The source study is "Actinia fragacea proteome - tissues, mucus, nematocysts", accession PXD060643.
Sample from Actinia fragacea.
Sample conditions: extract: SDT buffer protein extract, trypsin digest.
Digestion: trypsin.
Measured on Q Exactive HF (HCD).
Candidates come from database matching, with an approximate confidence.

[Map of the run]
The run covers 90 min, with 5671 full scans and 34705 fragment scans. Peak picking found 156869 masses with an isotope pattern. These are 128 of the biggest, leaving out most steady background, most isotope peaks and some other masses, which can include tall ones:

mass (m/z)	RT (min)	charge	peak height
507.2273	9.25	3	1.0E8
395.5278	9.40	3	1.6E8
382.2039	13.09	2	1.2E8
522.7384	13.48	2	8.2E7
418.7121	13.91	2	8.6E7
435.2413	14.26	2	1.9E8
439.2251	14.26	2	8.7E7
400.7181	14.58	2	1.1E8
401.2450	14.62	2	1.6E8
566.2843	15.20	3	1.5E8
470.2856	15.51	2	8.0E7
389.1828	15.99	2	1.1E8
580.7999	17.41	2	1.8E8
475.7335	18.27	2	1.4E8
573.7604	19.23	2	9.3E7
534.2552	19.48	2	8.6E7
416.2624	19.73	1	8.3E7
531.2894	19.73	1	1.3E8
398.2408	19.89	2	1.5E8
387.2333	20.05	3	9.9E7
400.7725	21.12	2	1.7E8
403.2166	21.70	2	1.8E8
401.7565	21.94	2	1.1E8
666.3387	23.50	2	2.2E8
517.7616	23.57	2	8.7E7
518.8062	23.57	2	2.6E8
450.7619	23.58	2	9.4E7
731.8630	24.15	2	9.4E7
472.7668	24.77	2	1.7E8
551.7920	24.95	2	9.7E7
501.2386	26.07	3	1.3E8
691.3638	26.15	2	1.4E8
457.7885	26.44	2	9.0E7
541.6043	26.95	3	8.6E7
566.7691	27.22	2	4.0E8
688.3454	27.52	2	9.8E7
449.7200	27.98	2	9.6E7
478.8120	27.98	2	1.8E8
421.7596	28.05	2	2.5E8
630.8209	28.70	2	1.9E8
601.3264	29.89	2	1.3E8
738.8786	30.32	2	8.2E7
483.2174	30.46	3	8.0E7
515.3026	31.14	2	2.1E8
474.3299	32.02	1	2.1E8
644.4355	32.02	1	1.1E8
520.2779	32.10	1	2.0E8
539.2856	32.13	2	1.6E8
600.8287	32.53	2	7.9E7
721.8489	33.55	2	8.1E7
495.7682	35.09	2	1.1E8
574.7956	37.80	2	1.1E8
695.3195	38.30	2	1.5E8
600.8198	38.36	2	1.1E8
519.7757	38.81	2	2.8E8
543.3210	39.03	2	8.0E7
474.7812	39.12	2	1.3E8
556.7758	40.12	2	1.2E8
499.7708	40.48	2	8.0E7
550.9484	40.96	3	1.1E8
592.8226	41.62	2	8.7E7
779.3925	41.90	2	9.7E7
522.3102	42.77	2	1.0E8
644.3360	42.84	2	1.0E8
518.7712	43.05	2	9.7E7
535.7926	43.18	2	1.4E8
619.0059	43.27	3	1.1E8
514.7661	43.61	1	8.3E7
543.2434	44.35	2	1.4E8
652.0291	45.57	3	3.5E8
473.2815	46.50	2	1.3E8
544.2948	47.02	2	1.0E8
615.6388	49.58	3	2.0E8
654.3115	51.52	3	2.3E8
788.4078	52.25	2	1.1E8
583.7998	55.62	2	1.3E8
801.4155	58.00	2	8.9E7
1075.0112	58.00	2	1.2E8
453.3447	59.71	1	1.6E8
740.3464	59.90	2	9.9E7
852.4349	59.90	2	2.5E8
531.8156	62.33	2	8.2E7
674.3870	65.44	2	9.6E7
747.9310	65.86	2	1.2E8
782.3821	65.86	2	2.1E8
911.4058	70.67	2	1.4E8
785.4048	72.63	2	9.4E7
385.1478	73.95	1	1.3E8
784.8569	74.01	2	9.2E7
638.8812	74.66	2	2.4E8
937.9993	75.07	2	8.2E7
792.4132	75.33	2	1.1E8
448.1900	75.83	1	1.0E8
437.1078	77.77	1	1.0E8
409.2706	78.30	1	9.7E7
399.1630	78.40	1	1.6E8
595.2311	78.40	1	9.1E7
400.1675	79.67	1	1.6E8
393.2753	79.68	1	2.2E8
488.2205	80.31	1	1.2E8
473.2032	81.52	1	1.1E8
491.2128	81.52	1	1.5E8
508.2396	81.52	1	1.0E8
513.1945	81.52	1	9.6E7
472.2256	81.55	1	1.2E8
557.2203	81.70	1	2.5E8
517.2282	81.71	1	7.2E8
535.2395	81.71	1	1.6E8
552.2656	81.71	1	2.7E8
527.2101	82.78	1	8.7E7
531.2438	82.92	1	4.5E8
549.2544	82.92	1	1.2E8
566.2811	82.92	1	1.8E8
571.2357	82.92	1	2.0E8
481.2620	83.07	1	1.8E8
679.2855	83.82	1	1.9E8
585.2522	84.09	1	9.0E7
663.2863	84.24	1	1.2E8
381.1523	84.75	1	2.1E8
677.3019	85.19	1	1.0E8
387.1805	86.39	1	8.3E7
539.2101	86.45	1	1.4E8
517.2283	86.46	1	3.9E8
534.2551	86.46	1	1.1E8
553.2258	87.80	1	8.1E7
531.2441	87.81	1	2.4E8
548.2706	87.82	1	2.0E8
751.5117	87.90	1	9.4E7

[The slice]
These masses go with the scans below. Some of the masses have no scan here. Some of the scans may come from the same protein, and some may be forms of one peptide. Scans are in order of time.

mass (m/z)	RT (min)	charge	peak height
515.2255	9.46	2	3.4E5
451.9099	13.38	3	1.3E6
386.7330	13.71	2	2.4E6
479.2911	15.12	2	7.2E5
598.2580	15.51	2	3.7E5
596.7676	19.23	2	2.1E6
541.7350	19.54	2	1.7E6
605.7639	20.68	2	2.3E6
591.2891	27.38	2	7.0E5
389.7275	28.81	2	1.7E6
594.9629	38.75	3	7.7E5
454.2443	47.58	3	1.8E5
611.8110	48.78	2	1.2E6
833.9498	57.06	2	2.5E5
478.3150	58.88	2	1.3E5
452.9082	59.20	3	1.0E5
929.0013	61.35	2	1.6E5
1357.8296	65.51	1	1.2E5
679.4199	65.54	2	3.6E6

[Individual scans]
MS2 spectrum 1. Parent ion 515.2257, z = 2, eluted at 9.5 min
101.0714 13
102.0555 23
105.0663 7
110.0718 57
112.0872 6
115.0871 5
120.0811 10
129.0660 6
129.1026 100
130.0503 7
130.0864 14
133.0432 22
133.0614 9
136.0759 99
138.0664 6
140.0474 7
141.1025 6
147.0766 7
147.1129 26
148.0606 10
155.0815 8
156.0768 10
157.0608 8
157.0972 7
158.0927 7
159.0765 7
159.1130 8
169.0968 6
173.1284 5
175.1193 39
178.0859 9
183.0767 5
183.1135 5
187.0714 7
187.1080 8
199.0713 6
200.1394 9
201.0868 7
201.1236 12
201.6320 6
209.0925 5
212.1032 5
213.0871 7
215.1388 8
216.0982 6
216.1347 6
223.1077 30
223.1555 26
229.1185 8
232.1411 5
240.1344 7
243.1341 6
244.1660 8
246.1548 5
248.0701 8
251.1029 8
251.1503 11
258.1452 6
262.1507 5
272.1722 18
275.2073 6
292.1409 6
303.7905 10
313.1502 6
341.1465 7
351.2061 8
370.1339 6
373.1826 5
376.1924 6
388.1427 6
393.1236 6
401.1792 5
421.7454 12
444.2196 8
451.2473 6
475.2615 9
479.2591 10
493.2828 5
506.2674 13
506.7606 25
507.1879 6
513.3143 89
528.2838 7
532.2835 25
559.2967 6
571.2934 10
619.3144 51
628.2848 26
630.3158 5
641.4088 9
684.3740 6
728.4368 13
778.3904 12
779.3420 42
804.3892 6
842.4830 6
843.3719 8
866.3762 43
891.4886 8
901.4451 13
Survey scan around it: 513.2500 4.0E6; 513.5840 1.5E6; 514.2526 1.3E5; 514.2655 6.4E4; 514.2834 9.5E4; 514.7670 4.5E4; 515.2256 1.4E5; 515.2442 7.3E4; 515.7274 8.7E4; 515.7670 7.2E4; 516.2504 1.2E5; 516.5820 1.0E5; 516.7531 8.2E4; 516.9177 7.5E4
Marked peaks:
  112.0872 immonium R-NH3
  133.0432 immonium C(cam)
  136.0759 immonium Y
  158.0927 y(1)-NH3
  175.1193 y(1)
  223.1077 a(2)
  251.1029 b(2)
  262.1507 y(2)
  376.1924 y(3)
  393.1236 b(3)-H2O
  475.2615 y(4)
  532.2835 y(5)
  619.3144 y(6)
  779.3420 y(7)
  866.3762 y(8)
Candidate: YSC[Carbamidomethyl]SGVNSR [0.99]
Protein: Hemicentin-1-like (LOC116295559, A0A6P8I2Y8, Actinia tenebrosa)

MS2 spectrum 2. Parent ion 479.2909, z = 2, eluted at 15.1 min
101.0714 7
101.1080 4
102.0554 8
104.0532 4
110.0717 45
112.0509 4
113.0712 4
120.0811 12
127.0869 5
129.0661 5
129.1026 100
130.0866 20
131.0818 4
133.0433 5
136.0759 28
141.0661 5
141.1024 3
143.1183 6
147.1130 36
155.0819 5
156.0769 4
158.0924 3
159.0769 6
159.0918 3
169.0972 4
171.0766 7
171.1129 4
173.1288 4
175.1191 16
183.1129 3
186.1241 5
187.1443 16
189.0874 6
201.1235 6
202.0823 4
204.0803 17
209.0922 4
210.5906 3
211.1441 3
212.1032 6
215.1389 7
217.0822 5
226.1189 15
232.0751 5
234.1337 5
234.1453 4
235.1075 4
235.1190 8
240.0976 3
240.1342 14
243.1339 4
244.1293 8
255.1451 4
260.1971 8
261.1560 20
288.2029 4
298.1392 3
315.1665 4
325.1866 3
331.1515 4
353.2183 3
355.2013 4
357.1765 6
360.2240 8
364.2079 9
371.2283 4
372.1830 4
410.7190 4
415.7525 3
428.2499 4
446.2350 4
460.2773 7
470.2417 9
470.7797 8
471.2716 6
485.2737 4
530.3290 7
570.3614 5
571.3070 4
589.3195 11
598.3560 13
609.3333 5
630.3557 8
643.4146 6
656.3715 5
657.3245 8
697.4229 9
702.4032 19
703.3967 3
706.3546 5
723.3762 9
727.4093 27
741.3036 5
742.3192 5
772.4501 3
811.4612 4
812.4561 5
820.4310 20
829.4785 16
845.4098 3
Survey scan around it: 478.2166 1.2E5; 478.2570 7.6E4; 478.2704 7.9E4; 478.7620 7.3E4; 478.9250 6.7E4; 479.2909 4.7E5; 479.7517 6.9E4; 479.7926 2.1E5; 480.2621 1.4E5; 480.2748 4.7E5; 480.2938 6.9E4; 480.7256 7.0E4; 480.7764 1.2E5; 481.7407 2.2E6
Marked peaks:
  101.1080 a(1)
  102.0554 immonium E
  129.1026 y(1)-H2O
  130.0866 y(1)-NH3
  147.1130 y(1)
  169.0972 b(2)-NH3
  186.1241 b(2)
  234.1337 b(5)-H2O++
  244.1293 y(2)-NH3
  261.1560 y(2)
  298.1392 b(3)-NH3
  315.1665 b(3)
  357.1765 internal-GELG
  360.2240 y(3)
  428.2499 b(4)
  470.7797 p-NH3++
  485.2737 b(5)
  530.3290 y(5)
  570.3614 a(6)
  598.3560 b(6)
  643.4146 y(6)
  697.4229 b(7)
  772.4501 y(7)
  811.4612 b(8)
  812.4561 y(8)-NH3
  829.4785 y(8)
Candidate: KGELGIVNK [0.99]
Protein: 3'(2'),5'-bisphosphate nucleotidase 1 (LOC116294407, A0A6P8HZ38, Actinia tenebrosa)

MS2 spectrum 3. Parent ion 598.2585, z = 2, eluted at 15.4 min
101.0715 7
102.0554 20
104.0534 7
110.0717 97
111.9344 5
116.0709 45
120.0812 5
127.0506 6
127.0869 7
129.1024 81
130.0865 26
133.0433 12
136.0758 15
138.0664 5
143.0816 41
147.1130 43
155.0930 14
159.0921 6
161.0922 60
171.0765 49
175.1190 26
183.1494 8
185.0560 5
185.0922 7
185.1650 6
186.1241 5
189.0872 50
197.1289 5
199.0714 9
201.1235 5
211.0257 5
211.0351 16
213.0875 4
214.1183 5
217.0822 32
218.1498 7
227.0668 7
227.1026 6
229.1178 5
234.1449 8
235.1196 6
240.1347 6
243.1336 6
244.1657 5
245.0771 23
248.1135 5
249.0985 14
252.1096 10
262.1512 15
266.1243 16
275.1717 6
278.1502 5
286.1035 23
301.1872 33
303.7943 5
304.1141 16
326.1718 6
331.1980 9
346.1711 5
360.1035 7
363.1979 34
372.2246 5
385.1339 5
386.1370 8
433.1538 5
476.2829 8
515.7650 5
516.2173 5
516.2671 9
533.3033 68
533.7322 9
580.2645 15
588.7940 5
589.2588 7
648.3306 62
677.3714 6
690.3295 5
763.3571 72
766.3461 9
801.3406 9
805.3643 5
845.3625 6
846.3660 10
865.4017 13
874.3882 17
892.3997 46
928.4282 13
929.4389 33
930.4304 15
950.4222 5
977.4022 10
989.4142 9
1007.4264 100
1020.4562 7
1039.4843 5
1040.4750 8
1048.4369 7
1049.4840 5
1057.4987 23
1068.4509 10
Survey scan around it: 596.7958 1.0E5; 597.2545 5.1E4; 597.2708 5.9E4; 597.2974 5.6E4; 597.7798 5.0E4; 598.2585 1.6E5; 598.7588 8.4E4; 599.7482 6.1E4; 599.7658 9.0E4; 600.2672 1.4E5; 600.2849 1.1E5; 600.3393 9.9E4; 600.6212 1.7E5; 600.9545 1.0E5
Marked peaks:
  102.0554 immonium E
  161.0922 a(2)
  171.0765 b(2)-H2O
  175.1190 y(1)
  189.0872 b(2)
  262.1512 y(2)
  286.1035 b(3)-H2O
  304.1141 b(3)
  346.1711 y(3)-NH3
  360.1035 internal-DED
  363.1979 y(3)
  433.1538 b(4)
  476.2829 y(4)
  533.3033 y(5)
  648.3306 y(6)
  763.3571 y(7)
  874.3882 y(8)-H2O
  892.3997 y(8)
  989.4142 y(9)-H2O
  1007.4264 y(9)
Candidate: STDEDDGLTSR [0.99]
Protein: Uncharacterized protein LOC116306425 isoform X1 (LOC116306425, A0A6P8IYU9, Actinia tenebrosa)

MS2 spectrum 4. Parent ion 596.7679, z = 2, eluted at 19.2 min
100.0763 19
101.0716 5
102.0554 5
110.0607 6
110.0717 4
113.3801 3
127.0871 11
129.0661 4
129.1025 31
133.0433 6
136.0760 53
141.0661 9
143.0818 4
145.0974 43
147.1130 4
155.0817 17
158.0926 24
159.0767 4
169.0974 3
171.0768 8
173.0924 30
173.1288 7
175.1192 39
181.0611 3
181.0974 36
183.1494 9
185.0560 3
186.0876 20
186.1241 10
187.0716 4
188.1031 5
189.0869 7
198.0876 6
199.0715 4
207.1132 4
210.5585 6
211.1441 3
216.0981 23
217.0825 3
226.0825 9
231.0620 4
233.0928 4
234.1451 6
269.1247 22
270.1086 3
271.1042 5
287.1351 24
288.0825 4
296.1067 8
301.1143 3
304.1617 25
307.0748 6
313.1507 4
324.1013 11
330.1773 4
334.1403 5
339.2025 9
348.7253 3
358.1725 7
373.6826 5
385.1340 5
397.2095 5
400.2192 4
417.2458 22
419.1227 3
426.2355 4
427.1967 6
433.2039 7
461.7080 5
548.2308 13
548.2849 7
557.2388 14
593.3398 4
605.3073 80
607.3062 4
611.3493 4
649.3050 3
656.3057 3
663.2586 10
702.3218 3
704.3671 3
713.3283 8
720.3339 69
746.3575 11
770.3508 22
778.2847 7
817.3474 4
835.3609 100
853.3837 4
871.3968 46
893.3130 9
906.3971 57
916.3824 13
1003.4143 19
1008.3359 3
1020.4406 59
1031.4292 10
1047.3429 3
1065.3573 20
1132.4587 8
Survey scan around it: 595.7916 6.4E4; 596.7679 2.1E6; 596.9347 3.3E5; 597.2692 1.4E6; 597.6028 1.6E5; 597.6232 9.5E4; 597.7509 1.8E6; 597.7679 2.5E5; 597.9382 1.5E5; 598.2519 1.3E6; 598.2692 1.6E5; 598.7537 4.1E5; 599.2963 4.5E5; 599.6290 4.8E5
Marked peaks:
  102.0554 immonium E
  145.0974 a(2)
  155.0817 b(2)-H2O
  158.0926 y(1)-NH3
  159.0767 internal-AD-CO
  173.0924 b(2)
  175.1192 y(1)
  186.0876 internal-NA
  187.0716 internal-AD
  188.1031 internal-TN-CO
  198.0876 internal-TN-H2O
  216.0981 internal-TN
  231.0620 internal-DD
  269.1247 b(3)-H2O
  270.1086 b(3)-NH3
  287.1351 b(3)
  288.0825 internal-DDG
  301.1143 internal-NAD
  304.1617 y(2)
  330.1773 a(4)
  358.1725 b(4)
  400.2192 y(3)-NH3
  417.2458 y(3)
  419.1227 internal-DDGM
  548.2849 y(4)
  605.3073 y(5)
  702.3218 y(6)-H2O
  720.3339 y(6)
  817.3474 y(7)-H2O
  835.3609 y(7)
  906.3971 y(8)
  1003.4143 y(9)-NH3
  1020.4406 y(9)
Candidate: ATNADDGMIER [0.99]
Protein: Uncharacterized protein LOC116306425 isoform X1 (LOC116306425, A0A6P8IYU9, Actinia tenebrosa)

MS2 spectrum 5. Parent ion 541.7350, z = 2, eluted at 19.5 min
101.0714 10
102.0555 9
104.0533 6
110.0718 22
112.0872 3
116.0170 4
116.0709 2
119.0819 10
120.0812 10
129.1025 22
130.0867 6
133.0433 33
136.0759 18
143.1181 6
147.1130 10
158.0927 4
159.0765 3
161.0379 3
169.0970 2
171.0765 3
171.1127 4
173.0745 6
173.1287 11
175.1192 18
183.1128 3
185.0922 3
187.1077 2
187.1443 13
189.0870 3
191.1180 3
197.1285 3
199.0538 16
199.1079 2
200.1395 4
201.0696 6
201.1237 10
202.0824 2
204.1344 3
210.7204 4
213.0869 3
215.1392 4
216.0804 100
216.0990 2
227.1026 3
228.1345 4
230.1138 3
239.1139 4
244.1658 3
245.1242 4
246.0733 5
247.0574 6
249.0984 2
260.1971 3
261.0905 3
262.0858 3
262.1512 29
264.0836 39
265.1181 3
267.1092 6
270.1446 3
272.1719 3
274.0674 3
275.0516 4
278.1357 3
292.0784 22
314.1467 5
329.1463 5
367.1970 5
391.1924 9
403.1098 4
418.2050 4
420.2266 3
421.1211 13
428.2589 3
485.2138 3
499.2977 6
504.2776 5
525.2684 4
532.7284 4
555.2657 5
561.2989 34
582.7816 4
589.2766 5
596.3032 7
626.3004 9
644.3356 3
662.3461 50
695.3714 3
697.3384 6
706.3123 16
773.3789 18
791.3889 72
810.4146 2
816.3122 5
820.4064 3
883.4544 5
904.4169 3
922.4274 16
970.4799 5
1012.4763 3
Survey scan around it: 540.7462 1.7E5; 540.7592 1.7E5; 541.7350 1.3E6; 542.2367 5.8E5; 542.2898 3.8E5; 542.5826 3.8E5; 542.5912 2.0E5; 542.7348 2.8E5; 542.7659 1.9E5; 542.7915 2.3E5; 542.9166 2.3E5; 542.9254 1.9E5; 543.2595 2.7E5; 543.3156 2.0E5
Marked peaks:
  102.0555 immonium E
  104.0533 immonium M
  112.0872 immonium R-NH3
  133.0433 a(1)
  143.1181 internal-GL-CO
  158.0927 y(1)-NH3
  159.0765 internal-TG
  171.1127 internal-GL
  175.1192 y(1)
  245.1242 y(2)-NH3
  261.0905 internal-ME
  262.1512 y(2)
  264.0836 a(2)
  274.0674 b(2)-H2O
  292.0784 b(2)
  391.1924 y(3)
  403.1098 b(3)-H2O
  421.1211 b(3)
  504.2776 y(4)
  532.7284 p-H2O++
  561.2989 y(5)
  644.3356 y(6)-H2O
  662.3461 y(6)
  773.3789 y(7)-H2O
  791.3889 y(7)
  904.4169 y(8)-H2O
  922.4274 y(8)
Candidate: C[Carbamidomethyl]METGLESR [0.99]
Protein: Uncharacterized protein LOC116303313 (LOC116303313, A0A6P8IQZ6, Actinia tenebrosa)

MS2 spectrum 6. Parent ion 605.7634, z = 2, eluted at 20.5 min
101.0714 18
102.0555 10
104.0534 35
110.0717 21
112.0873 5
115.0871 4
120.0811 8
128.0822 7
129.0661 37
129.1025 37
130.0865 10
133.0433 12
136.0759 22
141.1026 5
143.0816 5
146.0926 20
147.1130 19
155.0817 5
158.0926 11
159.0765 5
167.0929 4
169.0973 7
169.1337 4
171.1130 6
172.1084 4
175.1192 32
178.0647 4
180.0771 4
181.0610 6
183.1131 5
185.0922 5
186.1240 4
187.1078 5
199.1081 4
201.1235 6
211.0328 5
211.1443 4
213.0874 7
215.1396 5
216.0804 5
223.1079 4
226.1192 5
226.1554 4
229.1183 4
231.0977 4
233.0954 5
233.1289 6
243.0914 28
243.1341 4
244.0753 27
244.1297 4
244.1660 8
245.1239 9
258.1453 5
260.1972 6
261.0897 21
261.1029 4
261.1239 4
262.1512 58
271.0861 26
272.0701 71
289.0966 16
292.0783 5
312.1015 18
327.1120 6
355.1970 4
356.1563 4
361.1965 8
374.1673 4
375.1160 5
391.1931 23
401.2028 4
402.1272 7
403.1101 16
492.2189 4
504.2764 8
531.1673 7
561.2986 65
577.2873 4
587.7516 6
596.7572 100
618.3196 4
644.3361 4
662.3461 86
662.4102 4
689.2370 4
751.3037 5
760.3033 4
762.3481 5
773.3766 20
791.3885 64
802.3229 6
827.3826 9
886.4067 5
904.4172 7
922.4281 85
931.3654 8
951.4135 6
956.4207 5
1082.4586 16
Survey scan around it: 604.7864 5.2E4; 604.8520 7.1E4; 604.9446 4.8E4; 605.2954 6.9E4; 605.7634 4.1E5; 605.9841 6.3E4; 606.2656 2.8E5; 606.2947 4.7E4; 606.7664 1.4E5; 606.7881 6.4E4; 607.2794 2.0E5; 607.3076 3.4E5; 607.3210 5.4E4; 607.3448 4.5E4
Against scan 5, this peptide measures about 128.06 Da heavier. The peaks in common include that scan's y(1), y(2), y(3), y(4), y(5), y(6), y(7) and y(8).
Marked peaks:
  101.0714 a(1)
  102.0555 immonium E
  104.0534 immonium M
  112.0873 immonium R-NH3
  133.0433 immonium C(cam)
  158.0926 y(1)-NH3
  159.0765 internal-TG
  171.1130 internal-GL
  175.1192 y(1)
  213.0874 internal-ET-H2O
  215.1396 internal-LE-CO
  231.0977 internal-ET
  233.0954 internal-ME-CO
  243.1341 internal-LE
  245.1239 y(2)-NH3
  261.0897 internal-ME
  261.1029 a(2)
  262.1512 y(2)
  271.0861 b(2)-H2O
  272.0701 b(2)-NH3
  289.0966 b(2)
  292.0783 internal-C[Carbamidomethyl]M
  374.1673 y(3)-NH3
  391.1931 y(3)
  401.2028 internal-ETGL
  402.1272 b(3)-H2O
  403.1101 b(3)-NH3
  504.2764 y(4)
  531.1673 b(4)-H2O
  561.2986 y(5)
  596.7572 p-H2O++
  644.3361 y(6)-H2O
  662.3461 y(6)
  689.2370 b(6)-H2O
  773.3766 y(7)-H2O
  791.3885 y(7)
  802.3229 b(7)-H2O
  904.4172 y(8)-H2O
  922.4281 y(8)
  931.3654 b(8)-H2O
  1082.4586 y(9)
Candidate: QC[Carbamidomethyl]METGLESR [0.99]
Protein: Uncharacterized protein LOC116303313 (LOC116303313, A0A6P8IQZ6, Actinia tenebrosa)

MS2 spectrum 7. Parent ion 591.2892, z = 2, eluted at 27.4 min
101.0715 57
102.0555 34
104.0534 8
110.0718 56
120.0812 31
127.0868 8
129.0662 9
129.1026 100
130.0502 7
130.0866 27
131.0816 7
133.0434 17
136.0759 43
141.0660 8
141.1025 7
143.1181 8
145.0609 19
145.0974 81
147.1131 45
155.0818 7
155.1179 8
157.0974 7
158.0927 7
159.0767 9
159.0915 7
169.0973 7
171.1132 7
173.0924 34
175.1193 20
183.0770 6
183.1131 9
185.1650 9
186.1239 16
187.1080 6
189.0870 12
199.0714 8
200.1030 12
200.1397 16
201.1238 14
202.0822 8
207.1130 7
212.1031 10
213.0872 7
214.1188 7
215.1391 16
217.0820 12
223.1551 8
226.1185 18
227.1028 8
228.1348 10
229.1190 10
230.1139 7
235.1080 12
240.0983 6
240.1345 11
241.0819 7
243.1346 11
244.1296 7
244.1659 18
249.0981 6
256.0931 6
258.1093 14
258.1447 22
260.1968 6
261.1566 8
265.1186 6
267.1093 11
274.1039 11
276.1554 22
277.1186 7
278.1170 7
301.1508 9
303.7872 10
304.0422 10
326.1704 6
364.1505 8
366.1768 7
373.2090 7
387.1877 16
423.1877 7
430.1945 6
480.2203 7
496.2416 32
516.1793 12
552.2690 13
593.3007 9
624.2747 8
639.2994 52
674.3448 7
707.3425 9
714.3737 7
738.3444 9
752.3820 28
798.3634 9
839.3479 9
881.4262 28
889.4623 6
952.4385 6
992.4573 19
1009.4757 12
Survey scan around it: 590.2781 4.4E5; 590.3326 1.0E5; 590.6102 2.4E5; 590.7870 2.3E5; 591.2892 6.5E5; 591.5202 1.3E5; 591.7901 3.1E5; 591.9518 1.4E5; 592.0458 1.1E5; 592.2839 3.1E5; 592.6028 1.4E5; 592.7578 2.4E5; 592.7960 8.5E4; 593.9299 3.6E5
Marked peaks:
  101.0715 immonium Q
  102.0555 immonium E
  120.0812 immonium F
  129.1026 y(1)-H2O
  130.0866 y(1)-NH3
  145.0974 a(2)
  147.1131 y(1)
  155.0818 b(2)-H2O
  173.0924 b(2)
  258.1447 y(2)-H2O
  276.1554 y(2)
  301.1508 b(3)
  364.1505 internal-SFE
  387.1877 y(3)-H2O
  430.1945 b(4)
  496.2416 y(8)-H2O++
  552.2690 y(4)
  639.2994 y(5)
  752.3820 y(6)
  881.4262 y(7)
  992.4573 y(8)-NH3
  1009.4757 y(8)
Candidate: TAQEISFEEK [0.99]
Protein: Uncharacterized protein LOC116306425 isoform X1 (LOC116306425, A0A6P8IYU9, Actinia tenebrosa)

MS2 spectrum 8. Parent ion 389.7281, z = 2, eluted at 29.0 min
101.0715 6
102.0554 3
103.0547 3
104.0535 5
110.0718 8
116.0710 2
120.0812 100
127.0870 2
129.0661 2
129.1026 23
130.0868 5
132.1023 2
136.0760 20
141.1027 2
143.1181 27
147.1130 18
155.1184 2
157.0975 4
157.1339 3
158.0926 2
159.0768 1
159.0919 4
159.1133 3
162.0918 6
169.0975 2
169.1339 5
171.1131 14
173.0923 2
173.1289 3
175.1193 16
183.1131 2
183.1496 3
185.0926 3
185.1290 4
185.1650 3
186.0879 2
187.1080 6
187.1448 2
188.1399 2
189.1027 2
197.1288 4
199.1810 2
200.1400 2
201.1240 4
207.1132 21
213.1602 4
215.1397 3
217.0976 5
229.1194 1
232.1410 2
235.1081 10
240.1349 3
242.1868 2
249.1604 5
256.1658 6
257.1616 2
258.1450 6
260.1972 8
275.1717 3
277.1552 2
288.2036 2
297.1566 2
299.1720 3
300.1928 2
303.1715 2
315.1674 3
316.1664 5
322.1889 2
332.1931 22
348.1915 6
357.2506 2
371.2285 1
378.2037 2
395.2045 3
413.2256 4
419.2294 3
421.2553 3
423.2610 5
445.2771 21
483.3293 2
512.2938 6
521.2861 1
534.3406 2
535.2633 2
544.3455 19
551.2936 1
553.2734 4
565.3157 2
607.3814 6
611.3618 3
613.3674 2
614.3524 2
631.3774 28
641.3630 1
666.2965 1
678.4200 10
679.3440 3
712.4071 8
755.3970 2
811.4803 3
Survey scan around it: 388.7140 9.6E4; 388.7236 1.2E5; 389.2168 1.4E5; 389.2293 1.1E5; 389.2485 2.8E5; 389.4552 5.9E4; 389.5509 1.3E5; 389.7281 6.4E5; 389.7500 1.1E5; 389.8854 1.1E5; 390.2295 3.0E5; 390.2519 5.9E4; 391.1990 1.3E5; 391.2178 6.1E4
Marked peaks:
  101.0715 immonium Q
  120.0812 immonium F
  129.1026 y(1)-H2O
  130.0868 y(1)-NH3
  143.1181 internal-LG-CO
  147.1130 y(1)
  158.0926 internal-GQ-CO
  159.1133 internal-SV-CO
  169.0975 internal-SV-H2O
  171.1131 internal-LG
  185.1650 internal-VL-CO
  186.0879 internal-GQ
  187.1080 internal-SV
  207.1132 a(2)
  213.1602 internal-VL
  217.0976 b(2)-H2O
  235.1081 b(2)
  257.1616 y(2)-H2O
  258.1450 y(2)-NH3
  275.1717 y(2)
  299.1720 internal-LGQ
  300.1928 internal-SVL
  315.1674 y(3)-NH3
  316.1664 b(3)-H2O
  332.1931 y(3)
  445.2771 y(4)
  544.3455 y(5)
  613.3674 y(6)-H2O
  614.3524 y(6)-NH3
  631.3774 y(6)
Candidate: FSVLGQK [0.99]
Protein: Uncharacterized protein LOC116303313 (LOC116303313, A0A6P8IQZ6, Actinia tenebrosa)

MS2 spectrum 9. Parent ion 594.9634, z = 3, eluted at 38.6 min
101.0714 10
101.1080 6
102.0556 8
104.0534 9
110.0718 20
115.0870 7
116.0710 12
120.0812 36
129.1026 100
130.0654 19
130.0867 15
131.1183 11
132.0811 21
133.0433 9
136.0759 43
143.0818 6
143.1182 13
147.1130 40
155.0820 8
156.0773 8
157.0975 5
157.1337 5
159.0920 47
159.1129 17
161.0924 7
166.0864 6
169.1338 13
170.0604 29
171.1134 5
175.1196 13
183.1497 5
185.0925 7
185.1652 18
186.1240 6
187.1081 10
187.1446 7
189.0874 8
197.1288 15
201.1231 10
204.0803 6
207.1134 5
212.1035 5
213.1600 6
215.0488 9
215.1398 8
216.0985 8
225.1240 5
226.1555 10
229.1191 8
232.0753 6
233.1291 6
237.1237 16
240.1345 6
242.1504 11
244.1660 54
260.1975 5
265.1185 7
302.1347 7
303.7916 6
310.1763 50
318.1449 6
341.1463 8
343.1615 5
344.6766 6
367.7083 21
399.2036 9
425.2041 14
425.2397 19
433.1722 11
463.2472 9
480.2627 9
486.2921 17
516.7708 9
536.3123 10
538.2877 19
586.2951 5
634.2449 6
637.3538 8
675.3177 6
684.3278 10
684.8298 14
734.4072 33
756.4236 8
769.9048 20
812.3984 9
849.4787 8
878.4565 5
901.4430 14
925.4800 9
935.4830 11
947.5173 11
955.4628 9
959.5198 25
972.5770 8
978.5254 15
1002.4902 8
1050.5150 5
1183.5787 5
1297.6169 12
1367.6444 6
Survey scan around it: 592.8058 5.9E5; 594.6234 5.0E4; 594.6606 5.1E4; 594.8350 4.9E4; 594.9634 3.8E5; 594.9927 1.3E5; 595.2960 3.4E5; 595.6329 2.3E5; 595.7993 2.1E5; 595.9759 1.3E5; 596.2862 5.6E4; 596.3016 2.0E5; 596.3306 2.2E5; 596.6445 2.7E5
Marked peaks: none made
Candidate: unassigned

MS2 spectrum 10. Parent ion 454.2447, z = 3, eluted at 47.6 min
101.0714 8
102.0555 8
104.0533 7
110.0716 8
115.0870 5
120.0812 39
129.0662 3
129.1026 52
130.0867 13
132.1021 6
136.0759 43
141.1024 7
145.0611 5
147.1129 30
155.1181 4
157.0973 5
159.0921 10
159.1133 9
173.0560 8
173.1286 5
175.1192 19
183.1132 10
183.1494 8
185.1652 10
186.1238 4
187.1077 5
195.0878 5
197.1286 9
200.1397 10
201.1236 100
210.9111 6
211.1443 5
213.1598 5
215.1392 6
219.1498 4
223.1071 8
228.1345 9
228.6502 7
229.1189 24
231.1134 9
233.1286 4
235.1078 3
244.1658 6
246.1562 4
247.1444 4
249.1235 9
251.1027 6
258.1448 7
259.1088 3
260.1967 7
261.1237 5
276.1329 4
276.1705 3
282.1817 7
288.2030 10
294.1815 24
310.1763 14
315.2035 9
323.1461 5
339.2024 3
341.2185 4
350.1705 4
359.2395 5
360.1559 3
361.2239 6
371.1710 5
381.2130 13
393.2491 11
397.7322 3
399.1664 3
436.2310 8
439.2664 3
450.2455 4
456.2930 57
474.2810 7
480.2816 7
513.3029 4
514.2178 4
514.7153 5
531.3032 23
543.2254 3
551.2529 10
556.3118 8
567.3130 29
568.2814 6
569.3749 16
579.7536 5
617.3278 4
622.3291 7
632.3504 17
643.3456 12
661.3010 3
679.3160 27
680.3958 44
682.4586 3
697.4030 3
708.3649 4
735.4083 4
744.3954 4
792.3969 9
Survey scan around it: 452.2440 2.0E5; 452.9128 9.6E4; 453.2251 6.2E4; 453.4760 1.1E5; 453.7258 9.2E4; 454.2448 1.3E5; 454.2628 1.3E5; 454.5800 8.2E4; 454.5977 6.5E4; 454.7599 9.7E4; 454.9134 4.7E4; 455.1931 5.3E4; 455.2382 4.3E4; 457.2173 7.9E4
Marked peaks:
  120.0812 immonium F
  129.1026 y(1)-H2O
  130.0867 y(1)-NH3
  136.0759 immonium Y
  147.1129 y(1)
  197.1286 y(3)++
  201.1236 a(2)
  229.1189 b(2)
  276.1705 y(2)-H2O
  294.1815 y(2)
  339.2024 b(3)-H2O
  350.1705 internal-SYV
  393.2491 y(3)
  556.3118 y(4)
  617.3278 b(5)
  643.3456 y(5)
  744.3954 y(6)
Candidate: DLKPYTSYVFK [0.99]
Protein: Hemicentin-1-like (LOC116295559, A0A6P8I2Y8, Actinia tenebrosa)

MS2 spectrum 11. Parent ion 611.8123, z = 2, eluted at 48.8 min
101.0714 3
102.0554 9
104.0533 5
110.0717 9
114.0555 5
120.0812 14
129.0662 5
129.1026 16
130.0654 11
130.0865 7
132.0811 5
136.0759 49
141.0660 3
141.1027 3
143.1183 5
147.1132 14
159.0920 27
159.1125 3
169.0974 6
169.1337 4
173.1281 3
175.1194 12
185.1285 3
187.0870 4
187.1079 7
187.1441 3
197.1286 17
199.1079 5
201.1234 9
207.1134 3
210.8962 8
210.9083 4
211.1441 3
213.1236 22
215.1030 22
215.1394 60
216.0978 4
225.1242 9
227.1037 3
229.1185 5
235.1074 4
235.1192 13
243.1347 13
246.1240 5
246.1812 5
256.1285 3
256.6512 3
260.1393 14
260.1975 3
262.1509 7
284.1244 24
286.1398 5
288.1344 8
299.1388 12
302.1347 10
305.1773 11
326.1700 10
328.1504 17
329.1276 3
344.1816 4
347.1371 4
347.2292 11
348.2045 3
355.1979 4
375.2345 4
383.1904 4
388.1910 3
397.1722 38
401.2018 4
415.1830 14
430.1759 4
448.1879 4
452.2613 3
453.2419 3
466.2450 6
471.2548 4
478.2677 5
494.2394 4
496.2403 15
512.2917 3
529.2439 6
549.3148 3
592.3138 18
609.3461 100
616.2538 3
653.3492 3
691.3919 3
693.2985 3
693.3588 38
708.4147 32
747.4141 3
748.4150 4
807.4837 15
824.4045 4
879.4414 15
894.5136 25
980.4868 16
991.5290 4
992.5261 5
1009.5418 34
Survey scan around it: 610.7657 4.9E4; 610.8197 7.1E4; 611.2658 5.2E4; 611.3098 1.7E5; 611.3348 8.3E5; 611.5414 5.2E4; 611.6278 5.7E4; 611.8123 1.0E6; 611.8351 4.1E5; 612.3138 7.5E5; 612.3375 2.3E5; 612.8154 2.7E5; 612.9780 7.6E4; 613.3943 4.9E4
Marked peaks:
  102.0554 a(1)
  104.0533 immonium M
  129.1026 y(1)-H2O
  130.0865 y(1)-NH3
  147.1132 y(1)
  159.0920 immonium W
  215.1394 a(2)
  225.1242 b(2)-H2O
  243.1347 b(2)
  246.1812 y(2)
  326.1700 b(3)-H2O
  329.1276 internal-TNM-H2O
  344.1816 b(3)
  347.1371 internal-TNM
  347.2292 y(3)
  448.1879 internal-TNMT
  478.2677 y(4)
  592.3138 y(5)
  693.3588 y(6)
  879.4414 y(7)
  980.4868 y(8)
Candidate: ELTWTNMTVK [0.99]
Protein: Uncharacterized protein LOC116306425 isoform X1 (LOC116306425, A0A6P8IYU9, Actinia tenebrosa)

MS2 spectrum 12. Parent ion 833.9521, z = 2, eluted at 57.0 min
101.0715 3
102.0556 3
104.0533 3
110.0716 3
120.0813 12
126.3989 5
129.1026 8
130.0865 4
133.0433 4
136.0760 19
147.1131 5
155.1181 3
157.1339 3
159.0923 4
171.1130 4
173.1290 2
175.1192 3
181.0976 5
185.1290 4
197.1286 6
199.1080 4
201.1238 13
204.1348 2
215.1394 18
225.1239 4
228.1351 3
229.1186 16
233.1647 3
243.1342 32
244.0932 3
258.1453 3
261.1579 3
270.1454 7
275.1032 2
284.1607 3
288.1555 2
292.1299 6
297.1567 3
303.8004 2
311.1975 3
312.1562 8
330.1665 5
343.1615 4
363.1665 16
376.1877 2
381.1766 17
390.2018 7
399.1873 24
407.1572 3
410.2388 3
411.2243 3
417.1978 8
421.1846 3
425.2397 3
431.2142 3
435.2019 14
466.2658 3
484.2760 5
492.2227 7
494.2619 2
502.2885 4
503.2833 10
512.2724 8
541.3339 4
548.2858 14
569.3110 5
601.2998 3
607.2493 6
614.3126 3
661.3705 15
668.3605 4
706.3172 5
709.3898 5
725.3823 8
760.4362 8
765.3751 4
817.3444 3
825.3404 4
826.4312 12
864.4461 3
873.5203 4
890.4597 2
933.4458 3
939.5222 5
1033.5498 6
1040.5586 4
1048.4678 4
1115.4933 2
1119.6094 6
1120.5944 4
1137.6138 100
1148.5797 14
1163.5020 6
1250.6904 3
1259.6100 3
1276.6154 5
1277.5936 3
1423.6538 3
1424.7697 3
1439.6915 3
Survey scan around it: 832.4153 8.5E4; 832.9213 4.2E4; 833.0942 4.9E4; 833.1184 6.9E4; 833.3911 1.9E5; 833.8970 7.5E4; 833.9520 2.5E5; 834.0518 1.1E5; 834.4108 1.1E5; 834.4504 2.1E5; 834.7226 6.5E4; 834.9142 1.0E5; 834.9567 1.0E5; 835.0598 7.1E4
Marked peaks:
  102.0556 a(1)
  129.1026 y(1)-H2O
  130.0865 y(1)-NH3
  136.0760 immonium Y
  147.1131 y(1)
  171.1130 internal-PT-CO
  173.1290 internal-LS-CO
  181.0976 internal-PT-H2O
  199.1080 internal-PT
  201.1238 internal-LS
  215.1394 a(2)
  225.1239 b(2)-H2O
  243.1342 b(2)
  258.1453 internal-GSL
  270.1454 internal-LSS-H2O
  288.1555 internal-LSS
  312.1562 b(3)-H2O
  330.1665 b(3)
  399.1873 b(4)-H2O
  411.2243 y(3)
  417.1978 b(4)
  512.2724 b(5)-H2O
  569.3110 y(11)++
  668.3605 y(6)
  725.3823 y(7)
  826.4312 y(8)
  939.5222 y(9)
  1040.5586 y(10)
  1119.6094 y(11)-H2O
  1120.5944 y(11)-NH3
  1137.6138 y(11)
  1250.6904 y(12)
  1424.7697 y(14)
Candidate: ELSSIPTITGGSLYTK [0.99]
Protein: acylaminoacyl-peptidase (LOC116301430, A0A6P8IIH6, Actinia tenebrosa)
Probable co-eluting peptide: VEYQDC[Carbamidomethyl]LVLLC[Carbamidomethyl]QK (2+, m/z 834.41): b(2) 229.1186, y(3) 435.2019, y(4) 548.2858, y(5) 661.3705, y(6) 760.4362, y(7) 873.5203, y(8) 1033.5498, y(9) 1148.5797

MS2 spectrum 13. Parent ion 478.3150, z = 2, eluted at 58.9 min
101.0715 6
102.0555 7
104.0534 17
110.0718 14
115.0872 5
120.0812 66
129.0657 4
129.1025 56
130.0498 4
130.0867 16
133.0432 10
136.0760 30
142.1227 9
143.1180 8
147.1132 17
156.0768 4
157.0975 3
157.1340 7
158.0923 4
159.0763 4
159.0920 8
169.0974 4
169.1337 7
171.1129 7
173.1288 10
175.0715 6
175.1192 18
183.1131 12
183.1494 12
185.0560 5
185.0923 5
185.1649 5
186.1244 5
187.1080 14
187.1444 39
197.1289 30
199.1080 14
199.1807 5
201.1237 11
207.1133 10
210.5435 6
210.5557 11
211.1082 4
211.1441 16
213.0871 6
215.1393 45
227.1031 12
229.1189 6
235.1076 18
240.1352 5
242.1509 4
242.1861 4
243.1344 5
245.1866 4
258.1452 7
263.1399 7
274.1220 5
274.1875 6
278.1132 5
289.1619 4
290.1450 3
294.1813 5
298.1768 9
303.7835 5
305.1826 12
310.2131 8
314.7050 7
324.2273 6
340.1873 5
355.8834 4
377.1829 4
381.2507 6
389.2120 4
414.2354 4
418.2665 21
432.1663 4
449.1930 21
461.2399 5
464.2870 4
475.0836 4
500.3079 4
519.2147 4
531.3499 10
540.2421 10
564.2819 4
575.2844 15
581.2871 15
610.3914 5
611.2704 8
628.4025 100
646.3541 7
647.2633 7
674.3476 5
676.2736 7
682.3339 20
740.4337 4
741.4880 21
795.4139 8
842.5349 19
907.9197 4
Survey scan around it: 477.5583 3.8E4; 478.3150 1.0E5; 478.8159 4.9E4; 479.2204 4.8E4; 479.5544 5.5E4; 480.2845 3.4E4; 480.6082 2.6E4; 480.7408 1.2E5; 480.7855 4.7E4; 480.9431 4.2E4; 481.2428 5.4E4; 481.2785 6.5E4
Marked peaks:
  129.1025 y(1)-H2O
  130.0867 y(1)-NH3
  147.1132 y(1)
  187.1444 a(2)
  197.1289 b(2)-H2O
  201.1237 y(4)-NH3++
  215.1393 b(2)
  305.1826 y(3)
  310.2131 b(3)-H2O
  314.7050 y(6)++
  324.2273 internal-IPL
  381.2507 internal-PLLG
  418.2665 y(4)
  531.3499 y(5)
  610.3914 y(6)-H2O
  628.4025 y(6)
  741.4880 y(7)
  842.5349 y(8)
Candidate: ITIPLLGTK [0.99]
Protein: Uncharacterized protein LOC116303313 (LOC116303313, A0A6P8IQZ6, Actinia tenebrosa)

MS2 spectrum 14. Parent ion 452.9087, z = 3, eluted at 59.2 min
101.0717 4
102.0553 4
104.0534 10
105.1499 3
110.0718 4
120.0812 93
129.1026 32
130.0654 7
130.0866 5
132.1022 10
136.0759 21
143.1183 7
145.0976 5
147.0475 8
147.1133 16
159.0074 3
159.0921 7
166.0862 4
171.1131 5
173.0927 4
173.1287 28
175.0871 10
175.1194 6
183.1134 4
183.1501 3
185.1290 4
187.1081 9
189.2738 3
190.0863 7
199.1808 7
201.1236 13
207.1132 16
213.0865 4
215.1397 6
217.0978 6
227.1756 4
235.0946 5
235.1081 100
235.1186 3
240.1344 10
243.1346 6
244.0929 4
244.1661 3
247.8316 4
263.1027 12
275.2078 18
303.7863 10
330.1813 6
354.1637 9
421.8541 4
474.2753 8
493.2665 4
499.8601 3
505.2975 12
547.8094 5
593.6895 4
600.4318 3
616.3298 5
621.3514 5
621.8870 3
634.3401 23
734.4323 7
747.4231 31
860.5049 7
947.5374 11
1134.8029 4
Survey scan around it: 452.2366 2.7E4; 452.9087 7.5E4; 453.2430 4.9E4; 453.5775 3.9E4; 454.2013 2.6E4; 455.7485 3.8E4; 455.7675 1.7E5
Marked peaks:
  102.0553 immonium E
  120.0812 immonium F
  129.1026 y(1)-H2O
  130.0866 y(1)-NH3
  147.1133 y(1)
  173.1287 internal-SI-CO
  183.1134 internal-SI-H2O
  199.1808 internal-II-CO
  201.1236 internal-SI
  215.1397 internal-IE-CO
  227.1756 internal-II
  235.1081 a(2)
  243.1346 internal-IE
  263.1027 b(2)
  275.2078 y(2)
  474.2753 y(8)++
  505.2975 y(4)
  547.8094 y(9)++
  616.3298 y(5)-H2O
  621.3514 y(10)++
  634.3401 y(5)
  747.4231 y(6)
  860.5049 y(7)
  947.5374 y(8)
Candidate: DFFSIIETEKK [0.99]
Protein: Dynein intermediate chain 3, ciliary-like (LOC116288714, A0A6P8HFM6, Actinia tenebrosa)

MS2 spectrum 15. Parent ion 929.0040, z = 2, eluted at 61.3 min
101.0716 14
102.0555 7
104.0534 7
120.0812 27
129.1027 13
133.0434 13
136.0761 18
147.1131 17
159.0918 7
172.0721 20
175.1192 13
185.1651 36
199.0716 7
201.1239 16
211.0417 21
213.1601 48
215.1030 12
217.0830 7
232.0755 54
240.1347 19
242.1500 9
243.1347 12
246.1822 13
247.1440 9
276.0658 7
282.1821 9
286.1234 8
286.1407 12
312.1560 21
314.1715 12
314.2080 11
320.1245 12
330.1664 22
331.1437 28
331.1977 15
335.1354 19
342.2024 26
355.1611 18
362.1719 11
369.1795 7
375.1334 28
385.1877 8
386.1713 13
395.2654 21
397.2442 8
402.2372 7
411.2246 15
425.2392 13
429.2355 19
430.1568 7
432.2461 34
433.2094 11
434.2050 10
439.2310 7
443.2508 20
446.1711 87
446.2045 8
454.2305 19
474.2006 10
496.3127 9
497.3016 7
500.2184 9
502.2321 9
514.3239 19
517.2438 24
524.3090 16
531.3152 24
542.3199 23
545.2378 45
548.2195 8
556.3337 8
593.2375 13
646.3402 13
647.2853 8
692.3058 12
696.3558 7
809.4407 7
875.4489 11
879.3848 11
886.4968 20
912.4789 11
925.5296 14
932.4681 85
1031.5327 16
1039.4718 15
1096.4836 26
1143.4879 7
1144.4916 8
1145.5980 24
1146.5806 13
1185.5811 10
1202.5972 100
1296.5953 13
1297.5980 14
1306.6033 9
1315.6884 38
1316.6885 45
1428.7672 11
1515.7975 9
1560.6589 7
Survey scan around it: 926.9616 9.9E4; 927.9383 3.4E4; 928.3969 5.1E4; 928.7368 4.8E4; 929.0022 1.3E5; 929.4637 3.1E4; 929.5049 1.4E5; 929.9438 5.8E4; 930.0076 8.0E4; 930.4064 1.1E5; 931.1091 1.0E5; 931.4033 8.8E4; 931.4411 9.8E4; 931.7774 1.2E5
Marked peaks:
  101.0716 immonium Q
  102.0555 immonium E
  129.1027 y(1)-H2O
  147.1131 y(1)
  185.1651 a(2)
  213.1601 b(2)
  246.1822 y(2)
  286.1407 internal-VGE
  312.1560 internal-LES-H2O
  314.2080 a(3)
  330.1664 internal-LES
  342.2024 b(3)
  411.2246 b(4)-H2O
  429.2355 b(4)
  432.2461 y(4)
  443.2508 internal-LESL
  514.3239 a(5)
  524.3090 b(5)-H2O
  531.3152 y(5)
  542.3199 b(5)
  646.3402 y(6)
  809.4407 b(8)-NH3
  875.4489 y(8)
  925.5296 b(9)
  932.4681 y(9)
  1031.5327 y(10)
  1185.5811 y(12)-NH3
  1202.5972 y(12)
  1315.6884 y(13)
  1316.6885 y(13) 13C
  1428.7672 y(14)
  1515.7975 y(15)
Candidate: VLESLLGNVGTQDVGEVK [0.99]
Protein: acylaminoacyl-peptidase (LOC116301430, A0A6P8IIH6, Actinia tenebrosa)

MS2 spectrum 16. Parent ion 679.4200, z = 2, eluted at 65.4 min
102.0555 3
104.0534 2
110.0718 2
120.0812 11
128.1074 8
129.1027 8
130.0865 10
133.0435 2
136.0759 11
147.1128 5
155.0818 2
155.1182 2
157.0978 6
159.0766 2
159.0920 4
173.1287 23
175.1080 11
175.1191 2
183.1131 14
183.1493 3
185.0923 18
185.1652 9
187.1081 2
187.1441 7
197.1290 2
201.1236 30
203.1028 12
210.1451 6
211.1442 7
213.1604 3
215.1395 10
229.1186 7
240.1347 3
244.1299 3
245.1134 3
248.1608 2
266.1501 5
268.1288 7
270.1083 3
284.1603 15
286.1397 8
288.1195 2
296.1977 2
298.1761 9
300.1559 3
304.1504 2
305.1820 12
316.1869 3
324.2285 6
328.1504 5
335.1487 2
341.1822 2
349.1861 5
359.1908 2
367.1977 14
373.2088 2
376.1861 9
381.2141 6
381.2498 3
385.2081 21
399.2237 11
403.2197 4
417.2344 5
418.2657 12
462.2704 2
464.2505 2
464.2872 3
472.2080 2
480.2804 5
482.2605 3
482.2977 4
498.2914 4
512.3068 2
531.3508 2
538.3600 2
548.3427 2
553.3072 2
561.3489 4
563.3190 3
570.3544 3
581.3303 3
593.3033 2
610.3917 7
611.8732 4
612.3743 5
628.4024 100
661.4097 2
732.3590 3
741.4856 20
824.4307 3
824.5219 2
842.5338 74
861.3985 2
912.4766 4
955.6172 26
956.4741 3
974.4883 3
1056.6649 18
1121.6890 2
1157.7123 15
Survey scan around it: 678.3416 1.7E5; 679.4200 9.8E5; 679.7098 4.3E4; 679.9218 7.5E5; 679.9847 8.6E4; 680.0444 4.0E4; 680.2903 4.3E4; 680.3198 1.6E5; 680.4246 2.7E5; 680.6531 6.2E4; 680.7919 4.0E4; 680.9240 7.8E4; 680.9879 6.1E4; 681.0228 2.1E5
Against scan 13, the neutral mass is about 402.21 Da heavier. Recurring here: scan 13's y(1), y(3), y(4), y(5), y(6), y(7) and y(8).
Marked peaks:
  129.1027 y(1)-H2O
  130.0865 y(1)-NH3
  147.1128 y(1)
  159.0766 internal-GT
  173.1287 a(2)
  175.1080 internal-TT-CO
  183.1131 b(2)-H2O
  183.1493 internal-IP-CO
  185.0923 internal-TT-H2O
  187.1441 internal-TI-CO
  197.1290 internal-TI-H2O
  201.1236 b(2)
  203.1028 internal-TT
  211.1442 internal-IP
  215.1395 internal-TI
  248.1608 y(2)
  284.1603 b(3)-H2O
  286.1397 internal-TTT-H2O
  298.1761 internal-TTI-H2O
  304.1504 internal-TTT
  305.1820 y(3)
  316.1869 internal-TTI
  324.2285 internal-IPL
  381.2498 internal-PLLG
  385.2081 b(4)-H2O
  403.2197 b(4)
  417.2344 internal-TTTI
  418.2657 y(4)
  482.2977 internal-PLLGT
  498.2914 b(5)-H2O
  531.3508 y(5)
  570.3544 y(11)-H2O++
  610.3917 y(6)-H2O
  628.4024 y(6)
  741.4856 y(7)
  824.5219 y(8)-H2O
  842.5338 y(8)
  955.6172 y(9)
  1056.6649 y(10)
  1157.7123 y(11)
Candidate: VTTTITIPLLGTK [0.99]
Protein: Uncharacterized protein LOC116303313 (LOC116303313, A0A6P8IQZ6, Actinia tenebrosa)

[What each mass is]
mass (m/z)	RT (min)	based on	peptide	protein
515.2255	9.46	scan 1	YSC[Carbamidomethyl]SGVNSR	Hemicentin-1-like (A0A6P8I2Y8)
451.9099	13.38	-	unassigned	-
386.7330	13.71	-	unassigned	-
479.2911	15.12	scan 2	KGELGIVNK	3'(2'),5'-bisphosphate nucleotidase 1 (A0A6P8HZ38)
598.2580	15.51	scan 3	STDEDDGLTSR	Uncharacterized protein LOC116306425 isoform X1 (A0A6P8IYU9)
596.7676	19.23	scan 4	ATNADDGMIER	Uncharacterized protein LOC116306425 isoform X1 (A0A6P8IYU9)
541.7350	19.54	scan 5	C[Carbamidomethyl]METGLESR	Uncharacterized protein LOC116303313 (A0A6P8IQZ6)
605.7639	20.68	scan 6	QC[Carbamidomethyl]METGLESR	Uncharacterized protein LOC116303313 (A0A6P8IQZ6)
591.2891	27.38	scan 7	TAQEISFEEK	Uncharacterized protein LOC116306425 isoform X1 (A0A6P8IYU9)
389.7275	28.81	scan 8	FSVLGQK	Uncharacterized protein LOC116303313 (A0A6P8IQZ6)
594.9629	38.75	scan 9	unassigned	-
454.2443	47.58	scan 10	DLKPYTSYVFK	Hemicentin-1-like (A0A6P8I2Y8)
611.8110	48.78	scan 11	ELTWTNMTVK	Uncharacterized protein LOC116306425 isoform X1 (A0A6P8IYU9)
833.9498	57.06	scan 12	ELSSIPTITGGSLYTK	acylaminoacyl-peptidase (A0A6P8IIH6)
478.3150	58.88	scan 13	ITIPLLGTK	Uncharacterized protein LOC116303313 (A0A6P8IQZ6)
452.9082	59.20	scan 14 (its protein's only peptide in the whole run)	DFFSIIETEKK	Dynein intermediate chain 3, ciliary-like (A0A6P8HFM6) (rests on one peptide)
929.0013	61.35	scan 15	VLESLLGNVGTQDVGEVK	acylaminoacyl-peptidase (A0A6P8IIH6)
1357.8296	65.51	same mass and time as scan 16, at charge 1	VTTTITIPLLGTK	Uncharacterized protein LOC116303313 (A0A6P8IQZ6)
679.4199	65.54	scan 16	VTTTITIPLLGTK	Uncharacterized protein LOC116303313 (A0A6P8IQZ6)

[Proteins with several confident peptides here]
- Scans 1 and 10: 2 peptides of Hemicentin-1-like (LOC116295559, A0A6P8I2Y8, Actinia tenebrosa). These scans cover residues 1256-1264 and 1529-1539 of its 2152 residues.
- Scans 3, 4, 7 and 11: 4 peptides of Uncharacterized protein LOC116306425 isoform X1 (LOC116306425, A0A6P8IYU9, Actinia tenebrosa). These scans cover residues 126-146, 389-399 and 1044-1053 of its 1278 residues.
- Scans 5, 6, 8, 13 and 16: 5 peptides of Uncharacterized protein LOC116303313 (LOC116303313, A0A6P8IQZ6, Actinia tenebrosa). These scans cover residues 78-84, 89-98 and 168-180 of its 190 residues.
- Scans 12 and 15: 2 peptides of acylaminoacyl-peptidase (LOC116301430, A0A6P8IIH6, Actinia tenebrosa). These scans cover residues 23-38 and 535-552 of its 719 residues.